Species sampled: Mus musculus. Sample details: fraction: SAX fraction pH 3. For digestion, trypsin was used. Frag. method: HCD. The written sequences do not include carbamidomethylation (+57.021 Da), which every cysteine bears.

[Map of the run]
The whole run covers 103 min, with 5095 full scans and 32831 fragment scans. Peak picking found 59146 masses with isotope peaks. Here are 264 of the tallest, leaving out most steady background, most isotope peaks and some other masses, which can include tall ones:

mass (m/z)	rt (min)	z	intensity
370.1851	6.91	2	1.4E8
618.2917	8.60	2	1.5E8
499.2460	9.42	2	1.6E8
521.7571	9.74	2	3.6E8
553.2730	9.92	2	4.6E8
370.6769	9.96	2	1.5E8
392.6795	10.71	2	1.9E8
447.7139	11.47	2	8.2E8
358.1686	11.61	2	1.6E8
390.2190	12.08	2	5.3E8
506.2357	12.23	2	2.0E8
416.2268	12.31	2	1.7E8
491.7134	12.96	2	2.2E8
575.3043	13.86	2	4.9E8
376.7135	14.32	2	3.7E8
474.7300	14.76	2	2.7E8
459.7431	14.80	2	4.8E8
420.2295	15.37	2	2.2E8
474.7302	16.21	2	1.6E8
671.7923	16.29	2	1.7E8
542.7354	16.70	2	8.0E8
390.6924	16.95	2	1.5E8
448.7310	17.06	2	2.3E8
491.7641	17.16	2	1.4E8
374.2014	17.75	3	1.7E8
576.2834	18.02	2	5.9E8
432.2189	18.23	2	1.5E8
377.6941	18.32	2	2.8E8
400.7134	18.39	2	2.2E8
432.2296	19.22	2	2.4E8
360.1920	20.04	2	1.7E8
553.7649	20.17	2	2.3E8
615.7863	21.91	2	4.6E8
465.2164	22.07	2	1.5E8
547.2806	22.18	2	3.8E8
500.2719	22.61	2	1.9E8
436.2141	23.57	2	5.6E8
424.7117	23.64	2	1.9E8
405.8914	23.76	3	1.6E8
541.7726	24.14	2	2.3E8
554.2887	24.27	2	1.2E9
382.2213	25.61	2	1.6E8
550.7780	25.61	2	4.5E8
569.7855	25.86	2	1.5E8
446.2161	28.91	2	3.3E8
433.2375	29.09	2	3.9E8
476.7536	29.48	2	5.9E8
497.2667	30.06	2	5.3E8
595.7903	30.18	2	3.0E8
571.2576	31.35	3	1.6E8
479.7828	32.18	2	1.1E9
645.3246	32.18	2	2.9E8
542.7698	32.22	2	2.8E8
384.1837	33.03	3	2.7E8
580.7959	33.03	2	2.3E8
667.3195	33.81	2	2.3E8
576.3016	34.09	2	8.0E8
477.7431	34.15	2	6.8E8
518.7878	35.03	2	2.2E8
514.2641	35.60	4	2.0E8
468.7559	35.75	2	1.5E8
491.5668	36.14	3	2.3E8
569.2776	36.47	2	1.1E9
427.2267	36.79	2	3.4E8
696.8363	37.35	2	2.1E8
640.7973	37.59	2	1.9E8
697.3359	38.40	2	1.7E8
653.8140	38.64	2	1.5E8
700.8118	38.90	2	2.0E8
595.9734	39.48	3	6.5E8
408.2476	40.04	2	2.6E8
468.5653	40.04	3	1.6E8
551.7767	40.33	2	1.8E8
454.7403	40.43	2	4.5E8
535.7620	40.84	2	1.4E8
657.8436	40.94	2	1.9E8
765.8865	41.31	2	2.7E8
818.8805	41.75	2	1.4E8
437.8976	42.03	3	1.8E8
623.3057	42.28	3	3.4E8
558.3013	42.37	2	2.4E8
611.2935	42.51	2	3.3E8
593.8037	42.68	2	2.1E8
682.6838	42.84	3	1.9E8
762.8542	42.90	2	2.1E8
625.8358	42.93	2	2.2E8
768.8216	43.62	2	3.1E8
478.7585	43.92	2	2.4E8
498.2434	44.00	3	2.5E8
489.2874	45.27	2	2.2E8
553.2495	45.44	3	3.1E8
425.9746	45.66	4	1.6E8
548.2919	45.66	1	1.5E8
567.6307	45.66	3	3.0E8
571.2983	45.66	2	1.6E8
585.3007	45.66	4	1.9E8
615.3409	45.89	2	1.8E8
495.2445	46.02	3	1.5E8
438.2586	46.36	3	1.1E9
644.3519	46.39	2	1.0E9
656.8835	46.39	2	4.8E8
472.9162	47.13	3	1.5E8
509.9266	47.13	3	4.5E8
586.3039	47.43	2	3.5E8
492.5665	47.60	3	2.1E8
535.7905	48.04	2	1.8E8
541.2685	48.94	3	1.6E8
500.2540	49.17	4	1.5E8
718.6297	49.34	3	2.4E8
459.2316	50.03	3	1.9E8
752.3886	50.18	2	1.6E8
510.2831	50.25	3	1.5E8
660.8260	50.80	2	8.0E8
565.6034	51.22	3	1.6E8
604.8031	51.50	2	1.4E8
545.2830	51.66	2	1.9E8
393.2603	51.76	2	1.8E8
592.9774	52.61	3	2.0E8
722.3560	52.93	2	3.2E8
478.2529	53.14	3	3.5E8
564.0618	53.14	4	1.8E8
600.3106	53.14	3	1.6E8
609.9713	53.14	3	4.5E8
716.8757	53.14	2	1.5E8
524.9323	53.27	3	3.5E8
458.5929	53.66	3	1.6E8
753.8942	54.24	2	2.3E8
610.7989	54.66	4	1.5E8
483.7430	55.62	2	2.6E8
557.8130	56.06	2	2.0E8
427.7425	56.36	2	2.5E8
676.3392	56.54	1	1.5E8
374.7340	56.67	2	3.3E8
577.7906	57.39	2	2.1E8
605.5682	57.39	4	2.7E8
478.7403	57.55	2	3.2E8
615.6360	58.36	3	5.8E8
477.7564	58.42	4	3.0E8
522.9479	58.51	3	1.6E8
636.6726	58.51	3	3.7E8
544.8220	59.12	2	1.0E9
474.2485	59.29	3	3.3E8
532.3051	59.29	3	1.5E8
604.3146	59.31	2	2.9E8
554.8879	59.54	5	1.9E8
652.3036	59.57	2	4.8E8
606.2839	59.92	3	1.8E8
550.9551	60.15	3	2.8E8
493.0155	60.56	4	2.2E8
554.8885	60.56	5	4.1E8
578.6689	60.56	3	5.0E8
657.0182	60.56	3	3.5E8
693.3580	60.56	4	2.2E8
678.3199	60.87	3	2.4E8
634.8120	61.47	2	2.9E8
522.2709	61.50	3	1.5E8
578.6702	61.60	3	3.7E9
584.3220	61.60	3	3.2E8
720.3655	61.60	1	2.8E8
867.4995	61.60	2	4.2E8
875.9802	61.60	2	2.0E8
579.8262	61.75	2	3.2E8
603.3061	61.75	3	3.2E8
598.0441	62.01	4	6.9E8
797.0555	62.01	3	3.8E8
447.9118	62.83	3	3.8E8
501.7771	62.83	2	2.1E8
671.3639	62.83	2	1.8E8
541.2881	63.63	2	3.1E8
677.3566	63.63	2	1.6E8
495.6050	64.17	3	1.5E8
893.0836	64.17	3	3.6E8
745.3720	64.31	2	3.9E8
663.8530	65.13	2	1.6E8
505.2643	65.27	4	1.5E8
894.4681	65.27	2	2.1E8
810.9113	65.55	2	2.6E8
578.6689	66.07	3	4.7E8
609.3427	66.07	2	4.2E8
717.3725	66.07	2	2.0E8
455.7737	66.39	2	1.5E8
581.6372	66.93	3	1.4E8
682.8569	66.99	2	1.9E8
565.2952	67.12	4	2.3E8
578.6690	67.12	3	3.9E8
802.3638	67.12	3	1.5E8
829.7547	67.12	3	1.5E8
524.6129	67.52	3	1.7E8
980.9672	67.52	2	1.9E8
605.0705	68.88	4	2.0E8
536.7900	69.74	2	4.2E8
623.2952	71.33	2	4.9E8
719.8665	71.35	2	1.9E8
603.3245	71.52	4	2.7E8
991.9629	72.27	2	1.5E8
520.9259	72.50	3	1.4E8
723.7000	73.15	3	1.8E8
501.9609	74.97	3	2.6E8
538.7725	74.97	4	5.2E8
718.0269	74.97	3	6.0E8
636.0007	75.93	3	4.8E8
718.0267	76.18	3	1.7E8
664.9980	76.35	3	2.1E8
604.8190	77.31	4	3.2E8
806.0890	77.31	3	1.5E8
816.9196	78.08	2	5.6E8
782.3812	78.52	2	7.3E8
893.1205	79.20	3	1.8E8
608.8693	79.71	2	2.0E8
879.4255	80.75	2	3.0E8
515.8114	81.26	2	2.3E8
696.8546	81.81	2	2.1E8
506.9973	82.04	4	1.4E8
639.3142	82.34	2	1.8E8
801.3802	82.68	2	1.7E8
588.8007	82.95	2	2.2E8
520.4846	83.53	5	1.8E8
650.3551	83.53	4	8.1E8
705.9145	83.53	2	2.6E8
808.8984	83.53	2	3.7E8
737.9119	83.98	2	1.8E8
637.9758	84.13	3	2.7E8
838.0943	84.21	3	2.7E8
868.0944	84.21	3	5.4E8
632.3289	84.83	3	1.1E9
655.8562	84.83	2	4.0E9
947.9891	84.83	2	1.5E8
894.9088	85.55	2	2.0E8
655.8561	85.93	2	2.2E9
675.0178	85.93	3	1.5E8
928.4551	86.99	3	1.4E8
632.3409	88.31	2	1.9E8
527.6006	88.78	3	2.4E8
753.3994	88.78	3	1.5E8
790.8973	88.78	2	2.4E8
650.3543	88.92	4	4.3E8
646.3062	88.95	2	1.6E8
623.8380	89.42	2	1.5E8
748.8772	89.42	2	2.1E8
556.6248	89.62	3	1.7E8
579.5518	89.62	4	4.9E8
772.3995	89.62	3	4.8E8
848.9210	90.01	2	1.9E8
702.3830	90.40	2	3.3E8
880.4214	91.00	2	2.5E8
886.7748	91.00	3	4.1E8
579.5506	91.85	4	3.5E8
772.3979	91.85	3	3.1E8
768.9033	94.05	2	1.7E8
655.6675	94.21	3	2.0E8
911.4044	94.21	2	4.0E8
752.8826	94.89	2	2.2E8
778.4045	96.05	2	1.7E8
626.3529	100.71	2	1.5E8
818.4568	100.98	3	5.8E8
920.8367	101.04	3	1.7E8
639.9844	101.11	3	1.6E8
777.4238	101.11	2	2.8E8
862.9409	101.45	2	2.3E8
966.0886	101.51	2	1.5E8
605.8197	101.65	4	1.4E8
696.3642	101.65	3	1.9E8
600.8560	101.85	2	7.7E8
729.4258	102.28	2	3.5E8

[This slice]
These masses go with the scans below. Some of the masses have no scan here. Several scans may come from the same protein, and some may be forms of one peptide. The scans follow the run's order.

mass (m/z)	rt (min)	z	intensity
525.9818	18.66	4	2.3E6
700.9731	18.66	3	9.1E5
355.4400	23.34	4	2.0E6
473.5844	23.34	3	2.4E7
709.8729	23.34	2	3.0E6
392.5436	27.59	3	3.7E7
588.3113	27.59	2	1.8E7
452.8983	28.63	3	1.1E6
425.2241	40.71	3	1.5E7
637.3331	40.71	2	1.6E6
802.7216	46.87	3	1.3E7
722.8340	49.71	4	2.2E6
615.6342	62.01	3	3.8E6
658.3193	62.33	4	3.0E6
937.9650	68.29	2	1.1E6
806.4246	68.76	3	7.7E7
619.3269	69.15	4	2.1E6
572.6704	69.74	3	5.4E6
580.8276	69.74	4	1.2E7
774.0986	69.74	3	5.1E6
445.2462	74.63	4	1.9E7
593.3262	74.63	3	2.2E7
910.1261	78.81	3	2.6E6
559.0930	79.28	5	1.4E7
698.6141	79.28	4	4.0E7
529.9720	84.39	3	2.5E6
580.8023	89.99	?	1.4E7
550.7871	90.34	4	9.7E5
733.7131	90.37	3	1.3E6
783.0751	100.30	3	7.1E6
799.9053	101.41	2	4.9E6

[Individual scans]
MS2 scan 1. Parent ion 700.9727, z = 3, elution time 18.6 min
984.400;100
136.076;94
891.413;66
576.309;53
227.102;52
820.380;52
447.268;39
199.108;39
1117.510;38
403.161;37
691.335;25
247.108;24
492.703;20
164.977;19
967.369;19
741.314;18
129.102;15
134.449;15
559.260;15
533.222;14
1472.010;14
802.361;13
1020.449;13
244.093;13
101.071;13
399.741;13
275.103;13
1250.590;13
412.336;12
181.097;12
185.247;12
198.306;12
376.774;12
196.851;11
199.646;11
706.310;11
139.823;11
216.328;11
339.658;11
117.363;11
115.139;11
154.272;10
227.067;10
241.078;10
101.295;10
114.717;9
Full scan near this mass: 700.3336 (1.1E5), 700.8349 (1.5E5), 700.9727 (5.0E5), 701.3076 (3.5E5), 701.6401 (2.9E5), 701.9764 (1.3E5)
Ion assignments: 447.268: y4+ | 576.309: y5+ +E | 691.335: y6+ +D | 820.380: y7+ +E | 891.413: y8+ +A | 1020.449: y9+ +E | 1117.510: y10+ +P | 559.260: y10++ | 741.314: b5+ | 984.400: b7+ +QD | 492.703: b7++ | 129.102: y1-H2O+ | 802.361: y7-H2O+ | 967.369: b7-NH3+ | 199.108: internal PE-CO | 227.102: internal PE | 244.093: internal QD | 101.071: imm(Q) | 136.076: imm(Y)
Top candidate: YCRFNQDPEAEDEGRSK (very strong, 99%)
From: Arginyl-tRNA--protein transferase 1 (Ate1, Q9Z2A5)

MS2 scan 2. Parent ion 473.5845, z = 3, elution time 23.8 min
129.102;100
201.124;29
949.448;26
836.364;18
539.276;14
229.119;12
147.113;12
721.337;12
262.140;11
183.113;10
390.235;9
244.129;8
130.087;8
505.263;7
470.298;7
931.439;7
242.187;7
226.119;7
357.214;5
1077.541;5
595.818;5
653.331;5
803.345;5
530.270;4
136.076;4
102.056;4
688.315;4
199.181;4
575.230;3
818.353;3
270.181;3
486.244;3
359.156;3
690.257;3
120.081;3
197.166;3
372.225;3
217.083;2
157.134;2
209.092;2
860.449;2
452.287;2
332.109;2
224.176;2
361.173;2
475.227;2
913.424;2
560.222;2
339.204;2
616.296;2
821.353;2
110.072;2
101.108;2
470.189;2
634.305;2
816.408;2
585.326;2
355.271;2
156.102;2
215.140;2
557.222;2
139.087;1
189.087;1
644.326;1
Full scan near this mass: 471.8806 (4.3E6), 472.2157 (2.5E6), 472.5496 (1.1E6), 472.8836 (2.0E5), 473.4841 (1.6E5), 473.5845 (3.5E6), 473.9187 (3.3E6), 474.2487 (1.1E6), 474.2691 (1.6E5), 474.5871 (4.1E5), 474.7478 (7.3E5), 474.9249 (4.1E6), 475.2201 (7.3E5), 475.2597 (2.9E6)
Ion assignments: 147.113: y1+ +K | 262.140: y2+ +D | 390.235: y3+ +K | 505.263: y4+ +D | 634.305: y5+ +E | 721.337: y6+ +S | 361.173: y6++ | 836.364: y7+ +D | 949.448: y8+ +L | 475.227: y8++ | 1077.541: y9+ +K | 539.276: y9++ | 595.818: y10++ +I | 653.331: y11++ +D | 229.119: b2+ +LD | 470.298: b4+ +IK | 129.102: y1-H2O+ | 130.087: y1-NH3+ | 244.129: y2-H2O+ | 372.225: y3-H2O+ | 616.296: y5-H2O+ | 818.353: y7-H2O+ | 931.439: y8-H2O+ | 530.270: y9-H2O++ | 644.326: y11-H2O++ | 452.287: b4-H2O+ | 201.124: a2+ | 189.087: internal SE-CO | 217.083: internal SE | 242.187: internal IK | 332.109: internal DSE | 355.271: internal IKL | 357.214: internal DIK | 359.156: internal DKD | 101.108: imm(K) | 102.056: imm(E)
Top candidate: LDIKLDSEDKDK (very strong, 99%)
From: Elongation factor 2 (Eef2, P58252)

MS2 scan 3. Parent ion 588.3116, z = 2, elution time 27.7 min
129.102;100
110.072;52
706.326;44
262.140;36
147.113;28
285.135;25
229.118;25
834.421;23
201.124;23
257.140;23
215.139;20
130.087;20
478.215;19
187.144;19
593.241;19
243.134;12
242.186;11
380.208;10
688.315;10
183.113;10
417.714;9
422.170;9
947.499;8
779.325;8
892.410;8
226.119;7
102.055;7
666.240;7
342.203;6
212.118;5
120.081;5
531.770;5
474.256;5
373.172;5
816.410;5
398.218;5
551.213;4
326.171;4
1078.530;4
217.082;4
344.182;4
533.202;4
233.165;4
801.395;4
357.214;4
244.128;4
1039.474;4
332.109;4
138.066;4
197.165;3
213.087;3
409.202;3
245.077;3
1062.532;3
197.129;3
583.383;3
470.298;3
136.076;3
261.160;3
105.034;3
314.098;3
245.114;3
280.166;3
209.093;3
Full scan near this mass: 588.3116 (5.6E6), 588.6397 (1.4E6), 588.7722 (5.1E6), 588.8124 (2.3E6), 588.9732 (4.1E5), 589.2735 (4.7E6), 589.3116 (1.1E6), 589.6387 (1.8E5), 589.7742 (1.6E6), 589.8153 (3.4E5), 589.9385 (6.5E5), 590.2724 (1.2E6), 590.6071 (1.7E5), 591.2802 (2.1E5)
Compared with scan 2, this peptide measures about 243.12 Da lighter. The peaks in common include that scan's b2+, b4+, y1+ and y2+. Moved by the same mass, divided by the ion's charge: scan 2's y6+ to 478.215 (y4+ here), y7+ to 593.241 (y5+ here), y8+ to 706.326 (y6+ here), y9+ to 834.421 (y7+ here), y9++ to 417.714 (y7++ here).
Ion assignments: 147.113: y1+ +K | 262.140: y2+ +D | 478.215: y4+ +SE | 593.241: y5+ +D | 706.326: y6+ +L | 834.421: y7+ +K | 417.714: y7++ | 947.499: y8+ +I | 474.256: y8++ | 1062.532: y9+ +D | 531.770: y9++ | 229.118: b2+ +LD | 342.203: b3+ +I | 470.298: b4+ +K | 583.383: b5+ +L | 129.102: y1-H2O+ | 130.087: y1-NH3+ | 244.128: y2-H2O+ | 245.114: y2-NH3+ | 373.172: y3-H2O+ | 688.315: y6-H2O+ | 816.410: y7-H2O+ | 409.202: y7-NH3++ | 201.124: a2+ | 217.082: internal SE | 242.186: internal IK | 245.077: internal ED | 314.098: internal DSE-H2O | 332.109: internal DSE | 357.214: internal DIK | 102.055: imm(E)
Top candidate: LDIKLDSEDK (very strong, 99%)
From: Elongation factor 2 (Eef2, P58252)
Probable second peptide in the scan: HFILDECDK [z=2] - 285.135: b2+ | 398.218: b3+ | 422.170: y3+ | 551.213: y4+ | 666.240: y5+ | 779.325: y6+ | 892.410: y7+ | 1039.474: y8+

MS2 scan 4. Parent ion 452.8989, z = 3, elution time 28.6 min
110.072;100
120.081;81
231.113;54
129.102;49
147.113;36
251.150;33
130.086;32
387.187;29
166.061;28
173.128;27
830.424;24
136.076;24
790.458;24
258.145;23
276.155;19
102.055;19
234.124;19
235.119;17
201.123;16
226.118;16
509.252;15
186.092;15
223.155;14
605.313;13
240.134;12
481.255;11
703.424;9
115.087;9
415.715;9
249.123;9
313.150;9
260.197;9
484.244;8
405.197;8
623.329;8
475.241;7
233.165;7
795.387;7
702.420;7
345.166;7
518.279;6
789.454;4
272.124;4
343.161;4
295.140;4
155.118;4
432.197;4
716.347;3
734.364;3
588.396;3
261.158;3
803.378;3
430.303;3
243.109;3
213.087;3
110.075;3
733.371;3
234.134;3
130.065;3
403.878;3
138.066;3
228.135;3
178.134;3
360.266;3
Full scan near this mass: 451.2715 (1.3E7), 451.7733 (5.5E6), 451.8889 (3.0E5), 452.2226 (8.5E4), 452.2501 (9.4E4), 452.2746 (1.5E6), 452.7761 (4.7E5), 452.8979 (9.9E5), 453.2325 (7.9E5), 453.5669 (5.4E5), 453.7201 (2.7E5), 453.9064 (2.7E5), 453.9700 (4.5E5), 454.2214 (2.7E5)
Ion assignments: 147.113: y1+ +K | 276.155: y2+ +E | 405.197: y3+ +E | 518.279: y4+ +I | 605.313: y5+ +S | 733.371: y6+ +Q | 830.424: y7+ +P | 415.715: y7++ | 484.244: y8++ +H | 129.102: y1-H2O+ | 130.086: y1-NH3+ | 258.145: y2-H2O+ | 387.187: y3-H2O+ | 716.347: y6-NH3+ | 475.241: y8-H2O++ | 509.252: b4-H2O+ | 734.364: b6-H2O+ | 102.055: a1+ | 249.123: a2+ | 173.128: internal SI-CO | 201.123: internal SI | 223.155: internal IH-CO | 226.118: internal PQ | 233.165: internal FI-CO | 235.119: internal HP | 251.150: internal IH | 261.158: internal FI | 295.140: internal PQS-H2O | 313.150: internal PQS | 110.072: imm(H) | 120.081: imm(F)
Top candidate: EFIHPQSIEEK (very strong, 99%)
From: Arginyl-tRNA--protein transferase 1 (Ate1, Q9Z2A5)

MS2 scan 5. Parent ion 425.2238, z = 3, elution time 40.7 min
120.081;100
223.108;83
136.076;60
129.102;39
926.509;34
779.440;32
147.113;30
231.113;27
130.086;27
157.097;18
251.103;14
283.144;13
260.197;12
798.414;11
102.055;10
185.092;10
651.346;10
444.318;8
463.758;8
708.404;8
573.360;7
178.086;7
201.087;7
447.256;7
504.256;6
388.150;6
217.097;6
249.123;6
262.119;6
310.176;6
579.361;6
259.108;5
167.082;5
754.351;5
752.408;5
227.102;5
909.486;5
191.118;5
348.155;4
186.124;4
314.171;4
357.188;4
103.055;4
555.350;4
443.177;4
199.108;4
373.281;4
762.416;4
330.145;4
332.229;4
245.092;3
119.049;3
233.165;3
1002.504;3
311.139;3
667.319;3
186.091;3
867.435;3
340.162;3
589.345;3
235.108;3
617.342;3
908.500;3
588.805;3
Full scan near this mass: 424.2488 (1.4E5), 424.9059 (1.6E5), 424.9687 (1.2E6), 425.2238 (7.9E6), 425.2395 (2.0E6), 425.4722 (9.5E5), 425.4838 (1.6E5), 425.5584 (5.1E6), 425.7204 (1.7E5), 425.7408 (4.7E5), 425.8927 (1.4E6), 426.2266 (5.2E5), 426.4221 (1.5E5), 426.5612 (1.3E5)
Ion assignments: 147.113: y1+ +K | 310.176: y2+ +Y | 579.361: y4+ +RL | 708.404: y5+ +E | 779.440: y6+ +A | 926.509: y7+ +F | 463.758: y7++ | 588.805: y9++ +SY | 185.092: b2+ +PS | 348.155: b3+ +Y | 129.102: y1-H2O+ | 130.086: y1-NH3+ | 762.416: y6-NH3+ | 908.500: y7-H2O+ | 909.486: y7-NH3+ | 167.082: b2-H2O+ | 330.145: b3-H2O+ | 157.097: a2+ | 201.087: internal AE | 223.108: internal SY-CO | 251.103: internal SY | 283.144: internal YF-CO | 311.139: internal YF | 357.188: internal AER | 504.256: internal FAER | 102.055: imm(E) | 120.081: imm(F) | 136.076: imm(Y)
Top candidate: PSYFAERLYK (very strong, 99%)
From: Annexin A4 (Anxa4, P97429)

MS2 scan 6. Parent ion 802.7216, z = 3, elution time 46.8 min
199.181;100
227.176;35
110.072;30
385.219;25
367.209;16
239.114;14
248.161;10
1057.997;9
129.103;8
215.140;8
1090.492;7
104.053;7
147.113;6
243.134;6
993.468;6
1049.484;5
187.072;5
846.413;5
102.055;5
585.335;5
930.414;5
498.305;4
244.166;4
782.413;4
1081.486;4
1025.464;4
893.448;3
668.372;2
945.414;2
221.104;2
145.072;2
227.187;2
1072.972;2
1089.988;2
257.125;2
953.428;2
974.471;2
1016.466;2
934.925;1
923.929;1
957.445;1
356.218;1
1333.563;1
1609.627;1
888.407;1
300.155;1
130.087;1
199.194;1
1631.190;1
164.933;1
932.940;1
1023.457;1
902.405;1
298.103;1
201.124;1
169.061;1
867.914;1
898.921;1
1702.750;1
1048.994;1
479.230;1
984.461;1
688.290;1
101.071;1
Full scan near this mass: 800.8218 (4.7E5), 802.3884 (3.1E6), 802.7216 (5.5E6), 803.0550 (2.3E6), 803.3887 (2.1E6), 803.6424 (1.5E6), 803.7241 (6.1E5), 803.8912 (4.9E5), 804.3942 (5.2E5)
Ion assignments: no ion series assigned
Top candidate: unknown
Several fragments fit a peptide of similar m/z: LLEGEESRLESGMQNM(+15.99)SIHTK [z=3] - 147.113: y1+ | 227.176: b2+ | 248.161: y2+ | 356.218: b3+ | 385.219: y3+ | 498.305: y4+ | 585.335: y5+ | 846.413: y7+ | 974.471: y8+

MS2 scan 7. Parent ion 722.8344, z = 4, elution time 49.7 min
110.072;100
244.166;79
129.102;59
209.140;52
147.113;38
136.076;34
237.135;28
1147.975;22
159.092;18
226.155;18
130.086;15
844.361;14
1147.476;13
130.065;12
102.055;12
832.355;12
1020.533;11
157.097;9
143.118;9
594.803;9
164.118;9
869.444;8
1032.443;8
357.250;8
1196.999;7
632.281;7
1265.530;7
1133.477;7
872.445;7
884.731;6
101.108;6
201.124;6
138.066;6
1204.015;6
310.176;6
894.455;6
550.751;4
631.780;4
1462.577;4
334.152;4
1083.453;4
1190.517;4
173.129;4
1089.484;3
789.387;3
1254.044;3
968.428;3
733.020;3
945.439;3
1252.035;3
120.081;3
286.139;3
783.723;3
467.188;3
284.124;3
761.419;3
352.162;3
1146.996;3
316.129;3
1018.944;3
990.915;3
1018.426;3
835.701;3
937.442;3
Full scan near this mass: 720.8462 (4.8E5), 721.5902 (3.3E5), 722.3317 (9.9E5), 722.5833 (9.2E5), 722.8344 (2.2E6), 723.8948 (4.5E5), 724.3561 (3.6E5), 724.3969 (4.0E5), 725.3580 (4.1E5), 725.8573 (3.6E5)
Ion assignments: 147.113: y1+ +K | 244.166: y2+ +P | 357.250: y3+ +L | 594.803: y10++ | 237.135: b2+ +HV | 352.162: b3+ +D | 467.188: b4+ +D | 631.780: b10++ | 1265.530: b21++ | 129.102: y1-H2O+ | 130.086: y1-NH3+ | 226.155: y2-H2O+ | 334.152: b3-H2O+ | 209.140: a2+ | 316.129: internal EW | 101.108: imm(K) | 102.055: imm(E) | 110.072: imm(H) | 136.076: imm(Y) | 159.092: imm(W) | 632.281: b10++ iso1
Top candidate: HVDDQGRQYYYSADGSRSEWELPK via the M+2 peak (strong, 90%)
From: Rho GTPase-activating protein 12 (Arhgap12, Q8C0D4)

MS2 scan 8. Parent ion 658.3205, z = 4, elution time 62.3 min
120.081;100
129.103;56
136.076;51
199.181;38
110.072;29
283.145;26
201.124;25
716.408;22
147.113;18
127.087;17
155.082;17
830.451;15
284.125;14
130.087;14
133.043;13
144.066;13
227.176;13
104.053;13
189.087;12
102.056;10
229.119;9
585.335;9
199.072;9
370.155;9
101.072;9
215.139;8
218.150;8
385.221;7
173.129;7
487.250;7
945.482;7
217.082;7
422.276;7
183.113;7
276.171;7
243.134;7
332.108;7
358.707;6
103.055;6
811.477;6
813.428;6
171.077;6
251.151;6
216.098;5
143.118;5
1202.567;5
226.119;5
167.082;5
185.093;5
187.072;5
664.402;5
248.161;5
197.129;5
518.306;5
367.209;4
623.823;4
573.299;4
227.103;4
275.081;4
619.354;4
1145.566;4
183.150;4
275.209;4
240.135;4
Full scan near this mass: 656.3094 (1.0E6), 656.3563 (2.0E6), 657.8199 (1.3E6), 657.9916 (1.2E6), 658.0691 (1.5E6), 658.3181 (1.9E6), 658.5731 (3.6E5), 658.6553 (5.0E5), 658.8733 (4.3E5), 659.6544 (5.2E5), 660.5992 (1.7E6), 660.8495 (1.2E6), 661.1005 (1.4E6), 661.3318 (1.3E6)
Ion assignments: 147.113: y1+ +K | 518.306: y4+ +QRS | 619.354: y5+ +T | 716.408: y6+ +P | 358.707: y6++ | 830.451: y7+ +N | 945.482: y8+ +D | 573.299: y10++ +SL | 623.823: y11++ +T | 129.103: y1-H2O+ | 130.087: y1-NH3+ | 813.428: y7-NH3+ | 283.145: a2+ | 171.077: internal TS-H2O | 173.129: internal SL-CO | 183.113: internal SL-H2O | 189.087: internal TS | 197.129: internal LT-H2O | 201.124: internal SL | 215.139: internal LT | 216.098: internal NT | 229.119: internal LD | 251.151: internal HL | 275.081: internal CN | 370.155: internal TMH | 101.072: imm(Q) | 104.053: imm(M) | 110.072: imm(H) | 120.081: imm(F) | 133.043: imm(C(cam)) | 136.076: imm(Y)
Top candidate: FYTMHLTTLCNTSLDNPTQRSK via the M+2 peak (strong, 90%)
From: ATP synthase mitochondrial F1 complex assembly factor 2 (Atpaf2, Q91YY4)

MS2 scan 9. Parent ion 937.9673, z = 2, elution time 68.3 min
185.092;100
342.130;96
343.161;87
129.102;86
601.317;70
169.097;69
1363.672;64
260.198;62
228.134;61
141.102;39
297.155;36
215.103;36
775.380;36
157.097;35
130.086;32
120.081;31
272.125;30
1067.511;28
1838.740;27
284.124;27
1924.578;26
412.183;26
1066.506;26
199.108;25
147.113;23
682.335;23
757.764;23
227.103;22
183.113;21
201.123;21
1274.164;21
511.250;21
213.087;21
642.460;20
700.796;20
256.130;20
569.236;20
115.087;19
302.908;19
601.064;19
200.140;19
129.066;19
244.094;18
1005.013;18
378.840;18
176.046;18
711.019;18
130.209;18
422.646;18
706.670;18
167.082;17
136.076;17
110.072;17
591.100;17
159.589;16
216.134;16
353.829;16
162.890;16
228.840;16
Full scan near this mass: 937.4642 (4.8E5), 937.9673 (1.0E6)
Ion assignments: 147.113: y1+ +K | 260.198: y2+ +I | 601.317: y5+ +PED | 775.380: y7+ +SS | 1066.506: y10+ +GSF | 1363.672: y13+ +PSL | 682.335: y13++ | 129.066: b2+ +AG | 228.134: b3+ +V | 343.161: b4+ +D | 511.250: b6+ +PA | 129.102: y1-H2O+ | 130.086: y1-NH3+ | 200.140: a3+ | 256.130: internal APS | 272.125: internal GVD | 284.124: internal DPA | 342.130: internal PED | 120.081: imm(F) | 1067.511: y10+ iso1
Top candidate: AGVDPAPSLGSFSSPEDIK via the M+1 peak (very strong, 99%)
From: Tensin-3 (Tns3, Q5SSZ5)

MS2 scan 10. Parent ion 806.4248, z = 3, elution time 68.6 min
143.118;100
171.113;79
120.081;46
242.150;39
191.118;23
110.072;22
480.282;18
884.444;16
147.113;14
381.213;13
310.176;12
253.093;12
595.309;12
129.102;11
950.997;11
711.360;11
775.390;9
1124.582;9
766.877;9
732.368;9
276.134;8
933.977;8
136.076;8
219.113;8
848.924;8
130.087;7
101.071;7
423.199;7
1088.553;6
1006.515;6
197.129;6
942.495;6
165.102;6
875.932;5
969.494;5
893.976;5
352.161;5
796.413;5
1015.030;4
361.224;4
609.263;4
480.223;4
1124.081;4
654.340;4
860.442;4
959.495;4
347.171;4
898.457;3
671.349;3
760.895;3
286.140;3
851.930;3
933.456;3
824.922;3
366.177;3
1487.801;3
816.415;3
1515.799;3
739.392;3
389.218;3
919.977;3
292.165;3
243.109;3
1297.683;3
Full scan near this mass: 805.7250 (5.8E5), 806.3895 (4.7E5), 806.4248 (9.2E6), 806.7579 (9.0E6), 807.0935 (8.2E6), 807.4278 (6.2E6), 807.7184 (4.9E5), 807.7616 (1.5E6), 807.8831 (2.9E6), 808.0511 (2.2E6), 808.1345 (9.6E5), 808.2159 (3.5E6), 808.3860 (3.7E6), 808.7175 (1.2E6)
Ion assignments: 147.113: y1+ +K | 310.176: y2+ +Y | 381.213: y3+ +A | 480.282: y4+ +V | 595.309: y5+ +D | 732.368: y6+ +H | 959.495: y8+ +NL | 893.976: y15++ | 950.997: y16++ +N | 1015.030: y17++ +Q | 1124.081: y19++ +AF | 171.113: b2+ +AV | 242.150: b3+ +A | 389.218: b4+ +F | 969.494: b17++ | 129.102: y1-H2O+ | 130.087: y1-NH3+ | 292.165: y2-H2O+ | 1297.683: y11-NH3+ | 1006.515: y17-NH3++ | 143.118: a2+ | 361.224: a4+ | 191.118: internal AF-CO | 219.113: internal AF | 243.109: internal QN | 253.093: internal HD | 276.134: internal FQ | 286.140: internal DVA | 347.171: internal AFQ | 352.161: internal HDV | 366.177: internal LHD | 423.199: internal HDVA | 480.223: internal NLHD | 101.071: imm(Q) | 110.072: imm(H) | 120.081: imm(F) | 136.076: imm(Y) | 1124.582: y19++ iso1
Top candidate: AVAFQNSQTRIIENLHDVAYK (very strong, 99%)
From: Cytochrome b-c1 complex subunit 2, mitochondrial (Uqcrc2, Q9DB77)

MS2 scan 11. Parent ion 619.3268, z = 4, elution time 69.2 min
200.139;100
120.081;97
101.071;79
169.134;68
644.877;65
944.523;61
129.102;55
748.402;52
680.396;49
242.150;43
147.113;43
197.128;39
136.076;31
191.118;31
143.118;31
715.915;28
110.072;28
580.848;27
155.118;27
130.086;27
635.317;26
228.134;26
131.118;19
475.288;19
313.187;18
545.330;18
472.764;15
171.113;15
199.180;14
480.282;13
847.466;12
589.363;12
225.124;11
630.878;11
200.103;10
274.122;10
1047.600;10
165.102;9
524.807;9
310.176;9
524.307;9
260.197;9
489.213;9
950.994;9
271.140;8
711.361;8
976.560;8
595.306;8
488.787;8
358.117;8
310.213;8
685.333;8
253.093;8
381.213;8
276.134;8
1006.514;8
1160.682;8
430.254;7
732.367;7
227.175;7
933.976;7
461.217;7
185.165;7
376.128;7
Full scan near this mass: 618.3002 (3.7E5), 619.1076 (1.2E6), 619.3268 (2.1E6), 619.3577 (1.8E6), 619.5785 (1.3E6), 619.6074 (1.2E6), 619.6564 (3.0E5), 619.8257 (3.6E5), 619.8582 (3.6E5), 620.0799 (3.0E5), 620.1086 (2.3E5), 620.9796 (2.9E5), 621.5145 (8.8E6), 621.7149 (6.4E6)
Ion assignments: no ion series assigned
Top candidate: not identified

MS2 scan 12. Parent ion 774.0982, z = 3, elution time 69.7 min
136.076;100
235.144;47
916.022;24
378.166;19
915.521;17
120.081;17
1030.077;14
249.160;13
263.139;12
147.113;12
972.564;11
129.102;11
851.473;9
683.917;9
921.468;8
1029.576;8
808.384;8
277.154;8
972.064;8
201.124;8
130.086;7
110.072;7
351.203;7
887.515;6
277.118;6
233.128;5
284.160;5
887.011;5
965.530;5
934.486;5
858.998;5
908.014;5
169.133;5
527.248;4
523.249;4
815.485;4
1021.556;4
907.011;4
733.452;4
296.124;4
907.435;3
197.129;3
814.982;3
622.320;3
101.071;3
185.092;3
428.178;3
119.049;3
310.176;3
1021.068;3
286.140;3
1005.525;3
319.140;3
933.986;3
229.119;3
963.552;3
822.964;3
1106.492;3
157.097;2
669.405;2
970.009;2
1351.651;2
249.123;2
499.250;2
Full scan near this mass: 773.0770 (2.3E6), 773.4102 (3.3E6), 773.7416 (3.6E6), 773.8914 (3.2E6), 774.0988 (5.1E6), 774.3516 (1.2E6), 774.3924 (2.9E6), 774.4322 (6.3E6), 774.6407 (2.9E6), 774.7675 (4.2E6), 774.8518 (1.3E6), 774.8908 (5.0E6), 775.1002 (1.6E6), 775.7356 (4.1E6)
Ion assignments: 147.113: y1+ +K | 683.917: y12++ | 733.452: y13++ +V | 814.982: y14++ +Y | 887.011: y16++ +GS | 915.521: y17++ +G | 972.064: y18++ +L | 1029.576: y19++ +D | 263.139: b2+ +YV | 378.166: b3+ +D | 129.102: y1-H2O+ | 130.086: y1-NH3+ | 201.124: y2-NH3+ | 907.011: y17-NH3++ | 963.552: y18-NH3++ | 1021.068: y19-NH3++ | 235.144: a2+ | 157.097: internal VG | 229.119: internal DL | 286.140: internal DLG | 101.071: imm(Q) | 136.076: imm(Y) | 815.485: y14++ iso1 | 887.515: y16++ iso1 | 916.022: y17++ iso1 | 972.564: y18++ iso1 | 1030.077: y19++ iso1
Top candidate: YVDLGGSYVGPTQNRILRLAK (strong, 90%)
From: Amine oxidase [flavin-containing] B (Maob, Q8BW75)
Probable second peptide in the scan: VPSENVLGEVGDGFK [z=2] - 197.129: b2+ | 284.160: b3+ | 351.203: y3+ | 523.249: y5+ | 527.248: b5+ | 622.320: y6+ | 808.384: y8+ | 921.468: y9+

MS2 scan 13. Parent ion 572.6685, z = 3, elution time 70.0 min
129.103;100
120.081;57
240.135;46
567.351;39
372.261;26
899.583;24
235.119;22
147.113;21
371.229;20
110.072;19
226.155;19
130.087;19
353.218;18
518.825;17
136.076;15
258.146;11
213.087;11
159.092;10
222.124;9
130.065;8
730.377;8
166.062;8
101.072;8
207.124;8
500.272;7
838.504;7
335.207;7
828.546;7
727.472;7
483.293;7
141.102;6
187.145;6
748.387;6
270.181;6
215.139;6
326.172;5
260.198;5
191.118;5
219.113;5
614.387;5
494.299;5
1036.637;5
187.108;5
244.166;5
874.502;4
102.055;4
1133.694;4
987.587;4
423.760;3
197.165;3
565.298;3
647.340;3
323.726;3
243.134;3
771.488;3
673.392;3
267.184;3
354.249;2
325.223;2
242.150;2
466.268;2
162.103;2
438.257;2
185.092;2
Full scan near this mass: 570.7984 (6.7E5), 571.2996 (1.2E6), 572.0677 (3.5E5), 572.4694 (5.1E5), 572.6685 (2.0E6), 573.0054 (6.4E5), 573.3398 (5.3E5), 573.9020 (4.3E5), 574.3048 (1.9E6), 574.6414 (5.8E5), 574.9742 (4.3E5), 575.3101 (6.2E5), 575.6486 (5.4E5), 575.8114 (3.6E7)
Ion assignments: 147.113: y1+ +K | 372.261: y3+ +PK | 614.387: y5+ +IE | 727.472: y6+ +L | 258.146: b2+ +KE | 500.272: b4+ +EL | 647.340: b5+ +F | 748.387: b6+ +T | 129.103: y1-H2O+ | 130.087: y1-NH3+ | 354.249: y3-H2O+ | 483.293: y4-H2O+ | 242.150: y4-H2O++ | 838.504: y7-NH3+ | 240.135: b2-H2O+ | 185.092: b3-H2O++ | 730.377: b6-H2O+ | 101.072: imm(Q) | 102.055: imm(E) | 120.081: imm(F)
Top candidate: KEELFTLQLIEPKK (strong, 85%); else KELEFTLQLIEPKK (very weak, 15%)
The order of two neighbouring residues is in doubt.
From: PDZ domain-containing protein GIPC2 (Gipc2, Q9Z2H7)
Probable second peptide in the scan: EKIPDPHALRLWLK [z=3] - 260.198: y2+ | 371.229: b3+ | 828.546: y6+ | 899.583: y7+ | 1036.637: y8+ | 1133.694: y9+

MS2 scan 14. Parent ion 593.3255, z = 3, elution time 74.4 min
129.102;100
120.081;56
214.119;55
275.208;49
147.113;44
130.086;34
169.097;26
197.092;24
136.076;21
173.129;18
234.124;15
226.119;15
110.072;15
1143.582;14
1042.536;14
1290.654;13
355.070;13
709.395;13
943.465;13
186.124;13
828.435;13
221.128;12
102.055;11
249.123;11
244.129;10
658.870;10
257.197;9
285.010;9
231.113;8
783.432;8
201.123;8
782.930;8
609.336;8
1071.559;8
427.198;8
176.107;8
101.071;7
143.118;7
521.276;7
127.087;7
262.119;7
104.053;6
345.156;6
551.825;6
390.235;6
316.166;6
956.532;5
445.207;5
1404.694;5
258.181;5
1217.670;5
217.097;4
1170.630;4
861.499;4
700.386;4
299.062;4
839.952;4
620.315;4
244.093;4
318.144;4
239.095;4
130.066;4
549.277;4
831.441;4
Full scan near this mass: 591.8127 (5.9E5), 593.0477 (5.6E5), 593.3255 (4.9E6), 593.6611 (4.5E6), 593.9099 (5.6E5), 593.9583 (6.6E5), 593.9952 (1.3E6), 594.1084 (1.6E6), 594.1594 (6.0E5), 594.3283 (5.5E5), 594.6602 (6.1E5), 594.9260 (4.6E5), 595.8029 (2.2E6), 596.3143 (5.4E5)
Ion assignments: 147.113: y1+ +K | 275.208: y2+ +K | 390.235: y3+ +D | 521.276: y4+ +M | 861.499: y7+ +RAI | 551.825: y9++ +QI | 1217.670: y10+ +D | 609.336: y10++ | 658.870: y11++ +V | 709.395: y12++ +T | 782.930: y13++ +F | 839.952: y14++ +N | 214.119: b2+ +VN | 129.102: y1-H2O+ | 130.086: y1-NH3+ | 257.197: y2-H2O+ | 258.181: y2-NH3+ | 700.386: y12-H2O++ | 831.441: y14-NH3++ | 197.092: b2-NH3+ | 445.207: b4-NH3+ | 186.124: a2+ | 173.129: internal TV-CO | 201.123: internal TV | 221.128: internal FT-CO | 231.113: internal FT-H2O | 234.124: internal NF-CO | 244.093: internal DQ | 244.129: internal DK | 249.123: internal FT | 262.119: internal NF | 316.166: internal AIM | 101.071: imm(Q) | 104.053: imm(M) | 120.081: imm(F) | 783.432: y13++ iso1
Top candidate: VNFTVDQIRAIMDKK (very strong, 99%)
From: Elongation factor 2 (Eef2, P58252)

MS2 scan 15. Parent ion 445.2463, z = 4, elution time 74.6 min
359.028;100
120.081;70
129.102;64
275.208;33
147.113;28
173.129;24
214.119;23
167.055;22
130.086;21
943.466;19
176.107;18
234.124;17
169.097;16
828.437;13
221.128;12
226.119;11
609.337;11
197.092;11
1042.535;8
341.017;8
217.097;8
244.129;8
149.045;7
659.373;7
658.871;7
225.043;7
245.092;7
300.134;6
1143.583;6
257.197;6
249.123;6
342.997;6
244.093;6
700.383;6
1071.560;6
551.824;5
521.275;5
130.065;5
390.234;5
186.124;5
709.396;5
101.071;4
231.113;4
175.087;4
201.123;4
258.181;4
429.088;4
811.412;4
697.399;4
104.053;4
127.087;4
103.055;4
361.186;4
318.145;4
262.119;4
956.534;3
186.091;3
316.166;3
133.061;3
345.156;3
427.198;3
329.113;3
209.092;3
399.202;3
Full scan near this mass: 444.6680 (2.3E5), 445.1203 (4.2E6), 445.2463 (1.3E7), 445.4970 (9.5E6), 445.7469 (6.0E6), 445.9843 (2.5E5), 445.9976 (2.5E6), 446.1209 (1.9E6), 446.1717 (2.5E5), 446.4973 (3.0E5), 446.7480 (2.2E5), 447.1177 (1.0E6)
The same neutral mass as scan 14, at another charge and at about the same time. The peaks in common include scan 14's y1+, y2+, y3+, y4+, y9++, y10++, y11++ and y12++.
Ion assignments: 147.113: y1+ +K | 275.208: y2+ +K | 390.234: y3+ +D | 521.275: y4+ +M | 551.824: y9++ | 609.337: y10++ +D | 658.871: y11++ +V | 709.396: y12++ +T | 214.119: b2+ +VN | 361.186: b3+ +F | 129.102: y1-H2O+ | 130.086: y1-NH3+ | 257.197: y2-H2O+ | 258.181: y2-NH3+ | 700.383: y12-H2O++ | 197.092: b2-NH3+ | 186.124: a2+ | 101.071: imm(Q) | 104.053: imm(M) | 120.081: imm(F) | 659.373: y11++ iso1
Top candidate: VNFTVDQIRAIMDKK (very strong, 99%)
From: Elongation factor 2 (Eef2, P58252)

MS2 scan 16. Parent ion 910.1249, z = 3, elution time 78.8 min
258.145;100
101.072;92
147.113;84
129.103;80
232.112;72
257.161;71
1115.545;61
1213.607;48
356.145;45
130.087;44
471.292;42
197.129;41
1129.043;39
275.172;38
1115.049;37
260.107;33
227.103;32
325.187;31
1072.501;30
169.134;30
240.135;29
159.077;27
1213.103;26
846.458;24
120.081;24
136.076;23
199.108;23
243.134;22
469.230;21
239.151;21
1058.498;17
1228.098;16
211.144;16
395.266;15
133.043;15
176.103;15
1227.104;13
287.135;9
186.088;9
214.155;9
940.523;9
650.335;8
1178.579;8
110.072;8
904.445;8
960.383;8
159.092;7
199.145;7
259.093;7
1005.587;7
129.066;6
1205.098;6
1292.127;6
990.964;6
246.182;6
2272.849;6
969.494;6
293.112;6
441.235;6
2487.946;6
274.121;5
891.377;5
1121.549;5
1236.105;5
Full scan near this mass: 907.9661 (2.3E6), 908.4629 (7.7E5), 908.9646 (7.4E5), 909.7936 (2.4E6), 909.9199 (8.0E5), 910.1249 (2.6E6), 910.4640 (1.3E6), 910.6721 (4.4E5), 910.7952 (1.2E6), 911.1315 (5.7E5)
Ion assignments: 147.113: y1+ +K | 275.172: y2+ +Q | 471.292: y4+ +PV | 260.107: b2+ +CV | 891.377: b7+ | 990.964: b17++ | 1072.501: b18++ +Y | 1129.043: b19++ +L | 1227.104: b21++ +PV | 129.103: y1-H2O+ | 130.087: y1-NH3+ | 257.161: y2-H2O+ | 258.145: y2-NH3+ | 133.043: a1+ | 232.112: a2+ | 325.187: internal PVQ | 101.072: imm(Q) | 120.081: imm(F) | 136.076: imm(Y)
Top candidate: CVLDSCRSLEAEGFRVTYLPVQK via the M+1 peak (strong, 90%)
From: Cysteine desulfurase (Nfs1, Q9Z1J3)

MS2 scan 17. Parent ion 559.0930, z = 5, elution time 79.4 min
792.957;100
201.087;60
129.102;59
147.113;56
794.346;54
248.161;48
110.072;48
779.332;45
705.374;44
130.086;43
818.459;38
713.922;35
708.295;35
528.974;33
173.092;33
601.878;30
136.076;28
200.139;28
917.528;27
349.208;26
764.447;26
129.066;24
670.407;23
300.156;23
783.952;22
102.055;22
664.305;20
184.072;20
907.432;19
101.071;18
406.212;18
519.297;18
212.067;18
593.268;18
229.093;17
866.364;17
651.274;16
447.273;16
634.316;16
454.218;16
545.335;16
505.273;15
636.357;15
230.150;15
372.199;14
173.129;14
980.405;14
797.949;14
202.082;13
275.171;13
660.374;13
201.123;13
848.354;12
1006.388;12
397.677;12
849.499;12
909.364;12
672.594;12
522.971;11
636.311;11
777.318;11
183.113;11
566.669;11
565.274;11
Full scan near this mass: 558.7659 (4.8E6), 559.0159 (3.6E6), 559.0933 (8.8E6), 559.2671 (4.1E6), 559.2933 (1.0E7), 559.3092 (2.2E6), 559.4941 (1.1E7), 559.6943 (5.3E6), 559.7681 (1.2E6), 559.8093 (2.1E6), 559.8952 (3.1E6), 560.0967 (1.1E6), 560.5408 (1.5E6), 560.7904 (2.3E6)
Ion assignments: 147.113: y1+ +K | 248.161: y2+ +T | 349.208: y3+ +T | 636.357: y6+ +SSL | 545.335: y10++ | 601.878: y11++ +L | 670.407: y12++ +H | 447.273: y12+++ | 713.922: y13++ +S | 764.447: y14++ +T | 792.957: y15++ +G | 528.974: y15+++ | 849.499: y16++ +L | 566.669: y16+++ | 129.066: b2+ +AG | 372.199: b4+ +SR | 664.305: b6+ +YE | 779.332: b7+ +D | 866.364: b8+ +S | 980.405: b9+ +N | 129.102: y1-H2O+ | 130.086: y1-NH3+ | 230.150: y2-H2O+ | 783.952: y15-H2O++ | 848.354: b8-H2O+ | 101.071: a2+ | 636.311: a6+ | 173.129: internal SL-CO | 183.113: internal SL-H2O | 184.072: internal SN-H2O | 201.123: internal SL | 202.082: internal SN | 229.093: internal NN | 102.055: imm(E) | 110.072: imm(H) | 136.076: imm(Y)
Top candidate: AGSRYEDSNNLGTSHLLRLASSLTTK (very strong, 99%)
From: Cytochrome b-c1 complex subunit 2, mitochondrial (Uqcrc2, Q9DB77)

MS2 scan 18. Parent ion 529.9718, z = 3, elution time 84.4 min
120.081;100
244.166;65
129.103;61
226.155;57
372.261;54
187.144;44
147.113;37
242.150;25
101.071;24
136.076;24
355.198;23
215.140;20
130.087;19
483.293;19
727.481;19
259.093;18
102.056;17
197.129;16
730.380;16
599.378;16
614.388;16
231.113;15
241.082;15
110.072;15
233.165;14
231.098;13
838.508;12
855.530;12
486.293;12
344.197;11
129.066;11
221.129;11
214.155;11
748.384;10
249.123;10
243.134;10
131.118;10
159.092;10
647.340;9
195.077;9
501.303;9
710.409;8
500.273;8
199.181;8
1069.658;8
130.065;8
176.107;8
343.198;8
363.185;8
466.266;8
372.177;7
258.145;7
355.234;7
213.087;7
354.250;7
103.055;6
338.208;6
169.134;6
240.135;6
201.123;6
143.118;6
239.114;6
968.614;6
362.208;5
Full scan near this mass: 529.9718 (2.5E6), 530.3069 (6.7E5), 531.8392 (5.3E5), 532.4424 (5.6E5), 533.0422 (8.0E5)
Against scan 13, the neutral mass is about 128.09 Da lighter. The peaks in common include that scan's y1+, y3+ and y5+. Moved by the same mass: scan 13's b4+ to 372.177 (b3+ here).
Ion assignments: 147.113: y1+ +K | 372.261: y3+ +PK | 501.303: y4+ +E | 614.388: y5+ +I | 855.530: y7+ +QL | 968.614: y8+ +L | 1069.658: y9+ +T | 259.093: b2+ +EE | 372.177: b3+ +L | 129.103: y1-H2O+ | 130.087: y1-NH3+ | 354.250: y3-H2O+ | 355.234: y3-NH3+ | 483.293: y4-H2O+ | 242.150: y4-H2O++ | 838.508: y7-NH3+ | 241.082: b2-H2O+ | 102.056: a1+ | 231.098: a2+ | 343.198: internal TLQ | 344.197: internal LFT-H2O | 355.198: internal EPK | 362.208: internal LFT | 101.071: imm(Q) | 120.081: imm(F)
Top candidate: EELFTLQLIEPKK (very strong, 99%)
From: PDZ domain-containing protein GIPC2 (Gipc2, Q9Z2H7)

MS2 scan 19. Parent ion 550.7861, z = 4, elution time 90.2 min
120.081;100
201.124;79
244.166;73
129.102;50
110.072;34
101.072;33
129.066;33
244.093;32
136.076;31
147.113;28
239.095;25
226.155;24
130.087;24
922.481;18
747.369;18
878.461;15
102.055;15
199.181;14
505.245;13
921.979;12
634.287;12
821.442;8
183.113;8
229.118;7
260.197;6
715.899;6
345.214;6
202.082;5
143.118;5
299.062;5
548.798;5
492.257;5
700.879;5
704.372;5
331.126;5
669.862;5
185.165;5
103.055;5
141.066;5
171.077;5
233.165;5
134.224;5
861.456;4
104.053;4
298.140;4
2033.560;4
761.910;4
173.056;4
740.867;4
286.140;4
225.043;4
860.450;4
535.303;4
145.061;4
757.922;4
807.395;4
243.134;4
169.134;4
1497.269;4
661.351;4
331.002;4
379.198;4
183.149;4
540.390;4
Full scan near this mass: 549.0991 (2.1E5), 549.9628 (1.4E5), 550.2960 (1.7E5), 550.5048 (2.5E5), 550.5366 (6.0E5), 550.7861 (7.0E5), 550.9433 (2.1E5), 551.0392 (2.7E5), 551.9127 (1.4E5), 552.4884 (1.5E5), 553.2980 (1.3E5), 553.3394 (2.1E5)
Ion assignments: 147.113: y1+ +K | 244.166: y2+ +P | 345.214: y3+ +T | 505.245: y4+ +C | 634.287: y5+ +E | 747.369: y6+ +I | 860.450: y7+ +L | 821.442: y13++ | 878.461: y14++ +N | 921.979: y15++ +S | 129.066: b2+ +AG | 244.093: b3+ +D | 129.102: y1-H2O+ | 130.087: y1-NH3+ | 226.155: y2-H2O+ | 101.072: a2+ | 145.061: internal GD-CO | 173.056: internal GD | 183.113: internal LS-H2O | 201.124: internal LS | 202.082: internal SN | 229.118: internal DL | 243.134: internal EL | 286.140: internal GDL | 331.126: internal SNE | 102.055: imm(E) | 110.072: imm(H) | 120.081: imm(F) | 861.456: y7+ iso1 | 922.481: y15++ iso1
Top candidate: AGDLSNELVRHFLIECTPK via the M+1 peak (very strong, 99%)
From: Tensin-3 (Tns3, Q5SSZ5)

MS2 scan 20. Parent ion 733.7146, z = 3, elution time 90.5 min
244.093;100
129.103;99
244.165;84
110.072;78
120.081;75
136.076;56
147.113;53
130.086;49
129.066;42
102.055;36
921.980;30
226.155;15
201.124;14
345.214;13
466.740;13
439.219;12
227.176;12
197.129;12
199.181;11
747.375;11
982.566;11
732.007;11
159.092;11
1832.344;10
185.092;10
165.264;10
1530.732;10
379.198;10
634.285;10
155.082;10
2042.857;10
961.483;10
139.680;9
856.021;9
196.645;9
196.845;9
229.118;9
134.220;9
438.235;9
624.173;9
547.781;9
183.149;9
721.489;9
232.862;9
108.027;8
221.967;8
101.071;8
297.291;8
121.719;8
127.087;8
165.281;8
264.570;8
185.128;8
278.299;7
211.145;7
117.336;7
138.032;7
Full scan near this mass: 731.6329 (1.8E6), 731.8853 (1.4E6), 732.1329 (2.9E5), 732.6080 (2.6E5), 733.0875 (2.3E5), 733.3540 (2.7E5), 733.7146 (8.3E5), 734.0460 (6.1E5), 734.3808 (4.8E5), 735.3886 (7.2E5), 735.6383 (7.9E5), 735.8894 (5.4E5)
Ion assignments: 147.113: y1+ +K | 244.165: y2+ +P | 345.214: y3+ +T | 634.285: y5+ +EC | 747.375: y6+ +I | 921.980: y15++ | 129.066: b2+ +AG | 244.093: b3+ +D | 129.103: y1-H2O+ | 130.086: y1-NH3+ | 226.155: y2-H2O+ | 101.071: a2+ | 199.181: internal LI-CO | 201.124: internal LS | 227.176: internal LI | 229.118: internal DL | 102.055: imm(E) | 110.072: imm(H) | 120.081: imm(F)
Top candidate: AGDLSNELVRHFLIECTPK (strong, 90%)
From: Tensin-3 (Tns3, Q5SSZ5)

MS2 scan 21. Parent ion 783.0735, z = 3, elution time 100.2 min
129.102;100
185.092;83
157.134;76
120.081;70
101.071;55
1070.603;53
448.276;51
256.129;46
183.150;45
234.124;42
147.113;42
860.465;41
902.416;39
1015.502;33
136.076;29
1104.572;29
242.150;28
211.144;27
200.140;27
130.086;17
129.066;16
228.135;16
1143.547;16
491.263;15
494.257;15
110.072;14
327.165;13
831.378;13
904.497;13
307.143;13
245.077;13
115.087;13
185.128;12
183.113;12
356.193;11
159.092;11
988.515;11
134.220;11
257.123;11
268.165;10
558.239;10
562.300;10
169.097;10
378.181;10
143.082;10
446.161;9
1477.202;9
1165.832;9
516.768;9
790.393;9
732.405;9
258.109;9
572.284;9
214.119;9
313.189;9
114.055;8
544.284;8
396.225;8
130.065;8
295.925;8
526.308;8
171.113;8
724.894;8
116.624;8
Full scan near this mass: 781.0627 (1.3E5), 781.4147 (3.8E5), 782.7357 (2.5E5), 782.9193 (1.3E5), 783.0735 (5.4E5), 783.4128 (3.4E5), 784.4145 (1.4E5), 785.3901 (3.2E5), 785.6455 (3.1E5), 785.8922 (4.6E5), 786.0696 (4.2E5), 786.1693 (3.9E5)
Ion assignments: 147.113: y1+ +K | 448.276: y4+ +STL | 904.497: y8+ | 1104.572: y10+ +AE | 185.128: b2+ +AL | 313.189: b3+ +Q | 526.308: b5+ +GR | 902.416: b8+ +ECS | 1015.502: b9+ +L | 1143.547: b10+ +Q | 572.284: b10++ | 129.102: y1-H2O+ | 130.086: y1-NH3+ | 544.284: y10-NH3++ | 157.134: a2+ | 101.071: imm(Q)
Top candidate: ALQGRECSLQVAEDELVSTLK via the M+1 peak (very strong, 99%)
From: Ubiquitin-like protein 4A (Ubl4a, P21126)

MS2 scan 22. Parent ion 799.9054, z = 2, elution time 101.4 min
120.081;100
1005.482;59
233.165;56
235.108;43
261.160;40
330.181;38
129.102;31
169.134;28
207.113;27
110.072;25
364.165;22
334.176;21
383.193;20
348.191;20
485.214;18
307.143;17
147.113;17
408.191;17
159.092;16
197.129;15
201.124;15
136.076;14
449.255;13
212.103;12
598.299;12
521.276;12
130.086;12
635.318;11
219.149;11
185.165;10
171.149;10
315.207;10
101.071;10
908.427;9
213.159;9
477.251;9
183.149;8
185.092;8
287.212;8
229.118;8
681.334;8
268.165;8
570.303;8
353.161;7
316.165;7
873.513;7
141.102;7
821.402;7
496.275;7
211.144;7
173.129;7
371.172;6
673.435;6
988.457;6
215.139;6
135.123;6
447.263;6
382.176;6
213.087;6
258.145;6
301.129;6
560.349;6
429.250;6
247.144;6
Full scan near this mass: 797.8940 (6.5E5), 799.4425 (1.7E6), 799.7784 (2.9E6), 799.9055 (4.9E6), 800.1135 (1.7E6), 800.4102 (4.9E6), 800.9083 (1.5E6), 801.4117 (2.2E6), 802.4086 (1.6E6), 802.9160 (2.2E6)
Ion assignments: 147.113: y1+ +K | 307.143: y2+ +C | 408.191: y3+ +T | 521.276: y4+ +L | 635.318: y5+ +N | 821.402: y6+ +W | 908.427: y7+ +S | 1005.482: y8+ +P | 261.160: b2+ +LF | 348.191: b3+ +S | 129.102: y1-H2O+ | 130.086: y1-NH3+ | 988.457: y8-NH3+ | 330.181: b3-H2O+ | 477.251: b4-H2O+ | 233.165: a2+ | 169.134: internal VP-CO | 185.092: internal PS | 197.129: internal VP | 207.113: internal FS-CO | 215.139: internal LT | 219.149: internal FV-CO | 235.108: internal FS | 247.144: internal FV | 301.129: internal WN | 316.165: internal SFV-H2O | 334.176: internal SFV | 353.161: internal PSW-H2O | 364.165: internal FSF-H2O | 371.172: internal PSW | 382.176: internal FSF | 485.214: internal PSWN | 598.299: internal PSWNL | 120.081: imm(F) | 159.092: imm(W)
Top candidate: LFSFVPSWNLTCK (very strong, 99%)
From: Apoptosis-associated speck-like protein containing a CARD (Pycard, Q9EPB4)

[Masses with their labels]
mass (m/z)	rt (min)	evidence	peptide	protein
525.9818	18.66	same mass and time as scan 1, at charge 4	YCRFNQDPEAEDEGRSK	Ate1
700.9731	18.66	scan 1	YCRFNQDPEAEDEGRSK	Ate1
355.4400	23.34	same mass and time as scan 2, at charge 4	LDIKLDSEDKDK	Eef2
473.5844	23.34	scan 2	LDIKLDSEDKDK	Eef2
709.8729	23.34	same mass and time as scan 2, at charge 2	LDIKLDSEDKDK	Eef2
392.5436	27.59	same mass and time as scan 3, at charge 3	LDIKLDSEDK	Eef2
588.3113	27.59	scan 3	LDIKLDSEDK	Eef2
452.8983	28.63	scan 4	EFIHPQSIEEK	Ate1
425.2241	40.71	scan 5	PSYFAERLYK	Anxa4
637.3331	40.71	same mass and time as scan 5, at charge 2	PSYFAERLYK	Anxa4
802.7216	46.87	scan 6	unassigned	-
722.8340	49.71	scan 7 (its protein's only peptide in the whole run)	HVDDQGRQYYYSADGSRSEWELPK via the M+2 peak	Arhgap12 (rests on one peptide)
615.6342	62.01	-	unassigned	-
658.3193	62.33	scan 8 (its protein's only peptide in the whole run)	FYTMHLTTLCNTSLDNPTQRSK via the M+2 peak	Atpaf2 (rests on one peptide)
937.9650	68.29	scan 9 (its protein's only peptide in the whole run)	AGVDPAPSLGSFSSPEDIK via the M+1 peak	Tns3 (rests on one peptide)
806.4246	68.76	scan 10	AVAFQNSQTRIIENLHDVAYK	Uqcrc2
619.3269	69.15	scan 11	unassigned	-
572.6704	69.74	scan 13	KEELFTLQLIEPKK	Gipc2
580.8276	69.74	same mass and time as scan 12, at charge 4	YVDLGGSYVGPTQNRILRLAK	Maob
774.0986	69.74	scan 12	YVDLGGSYVGPTQNRILRLAK	Maob
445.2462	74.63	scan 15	VNFTVDQIRAIMDKK	Eef2
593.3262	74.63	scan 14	VNFTVDQIRAIMDKK	Eef2
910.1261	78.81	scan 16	CVLDSCRSLEAEGFRVTYLPVQK via the M+1 peak	Nfs1
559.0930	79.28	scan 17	AGSRYEDSNNLGTSHLLRLASSLTTK	Uqcrc2
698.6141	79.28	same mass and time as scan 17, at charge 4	AGSRYEDSNNLGTSHLLRLASSLTTK	Uqcrc2
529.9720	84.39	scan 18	EELFTLQLIEPKK	Gipc2
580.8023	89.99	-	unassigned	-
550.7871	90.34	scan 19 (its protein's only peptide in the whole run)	AGDLSNELVRHFLIECTPK via the M+1 peak	Tns3 (rests on one peptide)
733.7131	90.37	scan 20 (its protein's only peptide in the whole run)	AGDLSNELVRHFLIECTPK	Tns3 (rests on one peptide)
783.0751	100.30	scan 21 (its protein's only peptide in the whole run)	ALQGRECSLQVAEDELVSTLK via the M+1 peak	Ubl4a (rests on one peptide)
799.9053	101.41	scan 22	LFSFVPSWNLTCK	Pycard

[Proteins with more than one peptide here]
- Scans 1 and 4: 2 peptides of Arginyl-tRNA--protein transferase 1 (Ate1, Q9Z2A5). These scans cover residues 168-178 and 448-464 of its 516 residues.
- Scans 2, 3, 14 and 15: 3 peptides of Elongation factor 2 (Eef2, P58252). These scans cover residues 2-16 and 319-330 of its 858 residues.
- Scans 9, 19 and 20: 2 peptides of Tensin-3 (Tns3, Q5SSZ5). These scans cover residues 791-809 and 1221-1239 of its 1440 residues.
- Scans 10 and 17: 2 peptides of Cytochrome b-c1 complex subunit 2, mitochondrial (Uqcrc2, Q9DB77). These scans cover residues 67-92 and 163-183 of its 453 residues.
- Scans 13 and 18: 2 peptides of PDZ domain-containing protein GIPC2 (Gipc2, Q9Z2H7). These scans cover residues 187-200 of its 314 residues.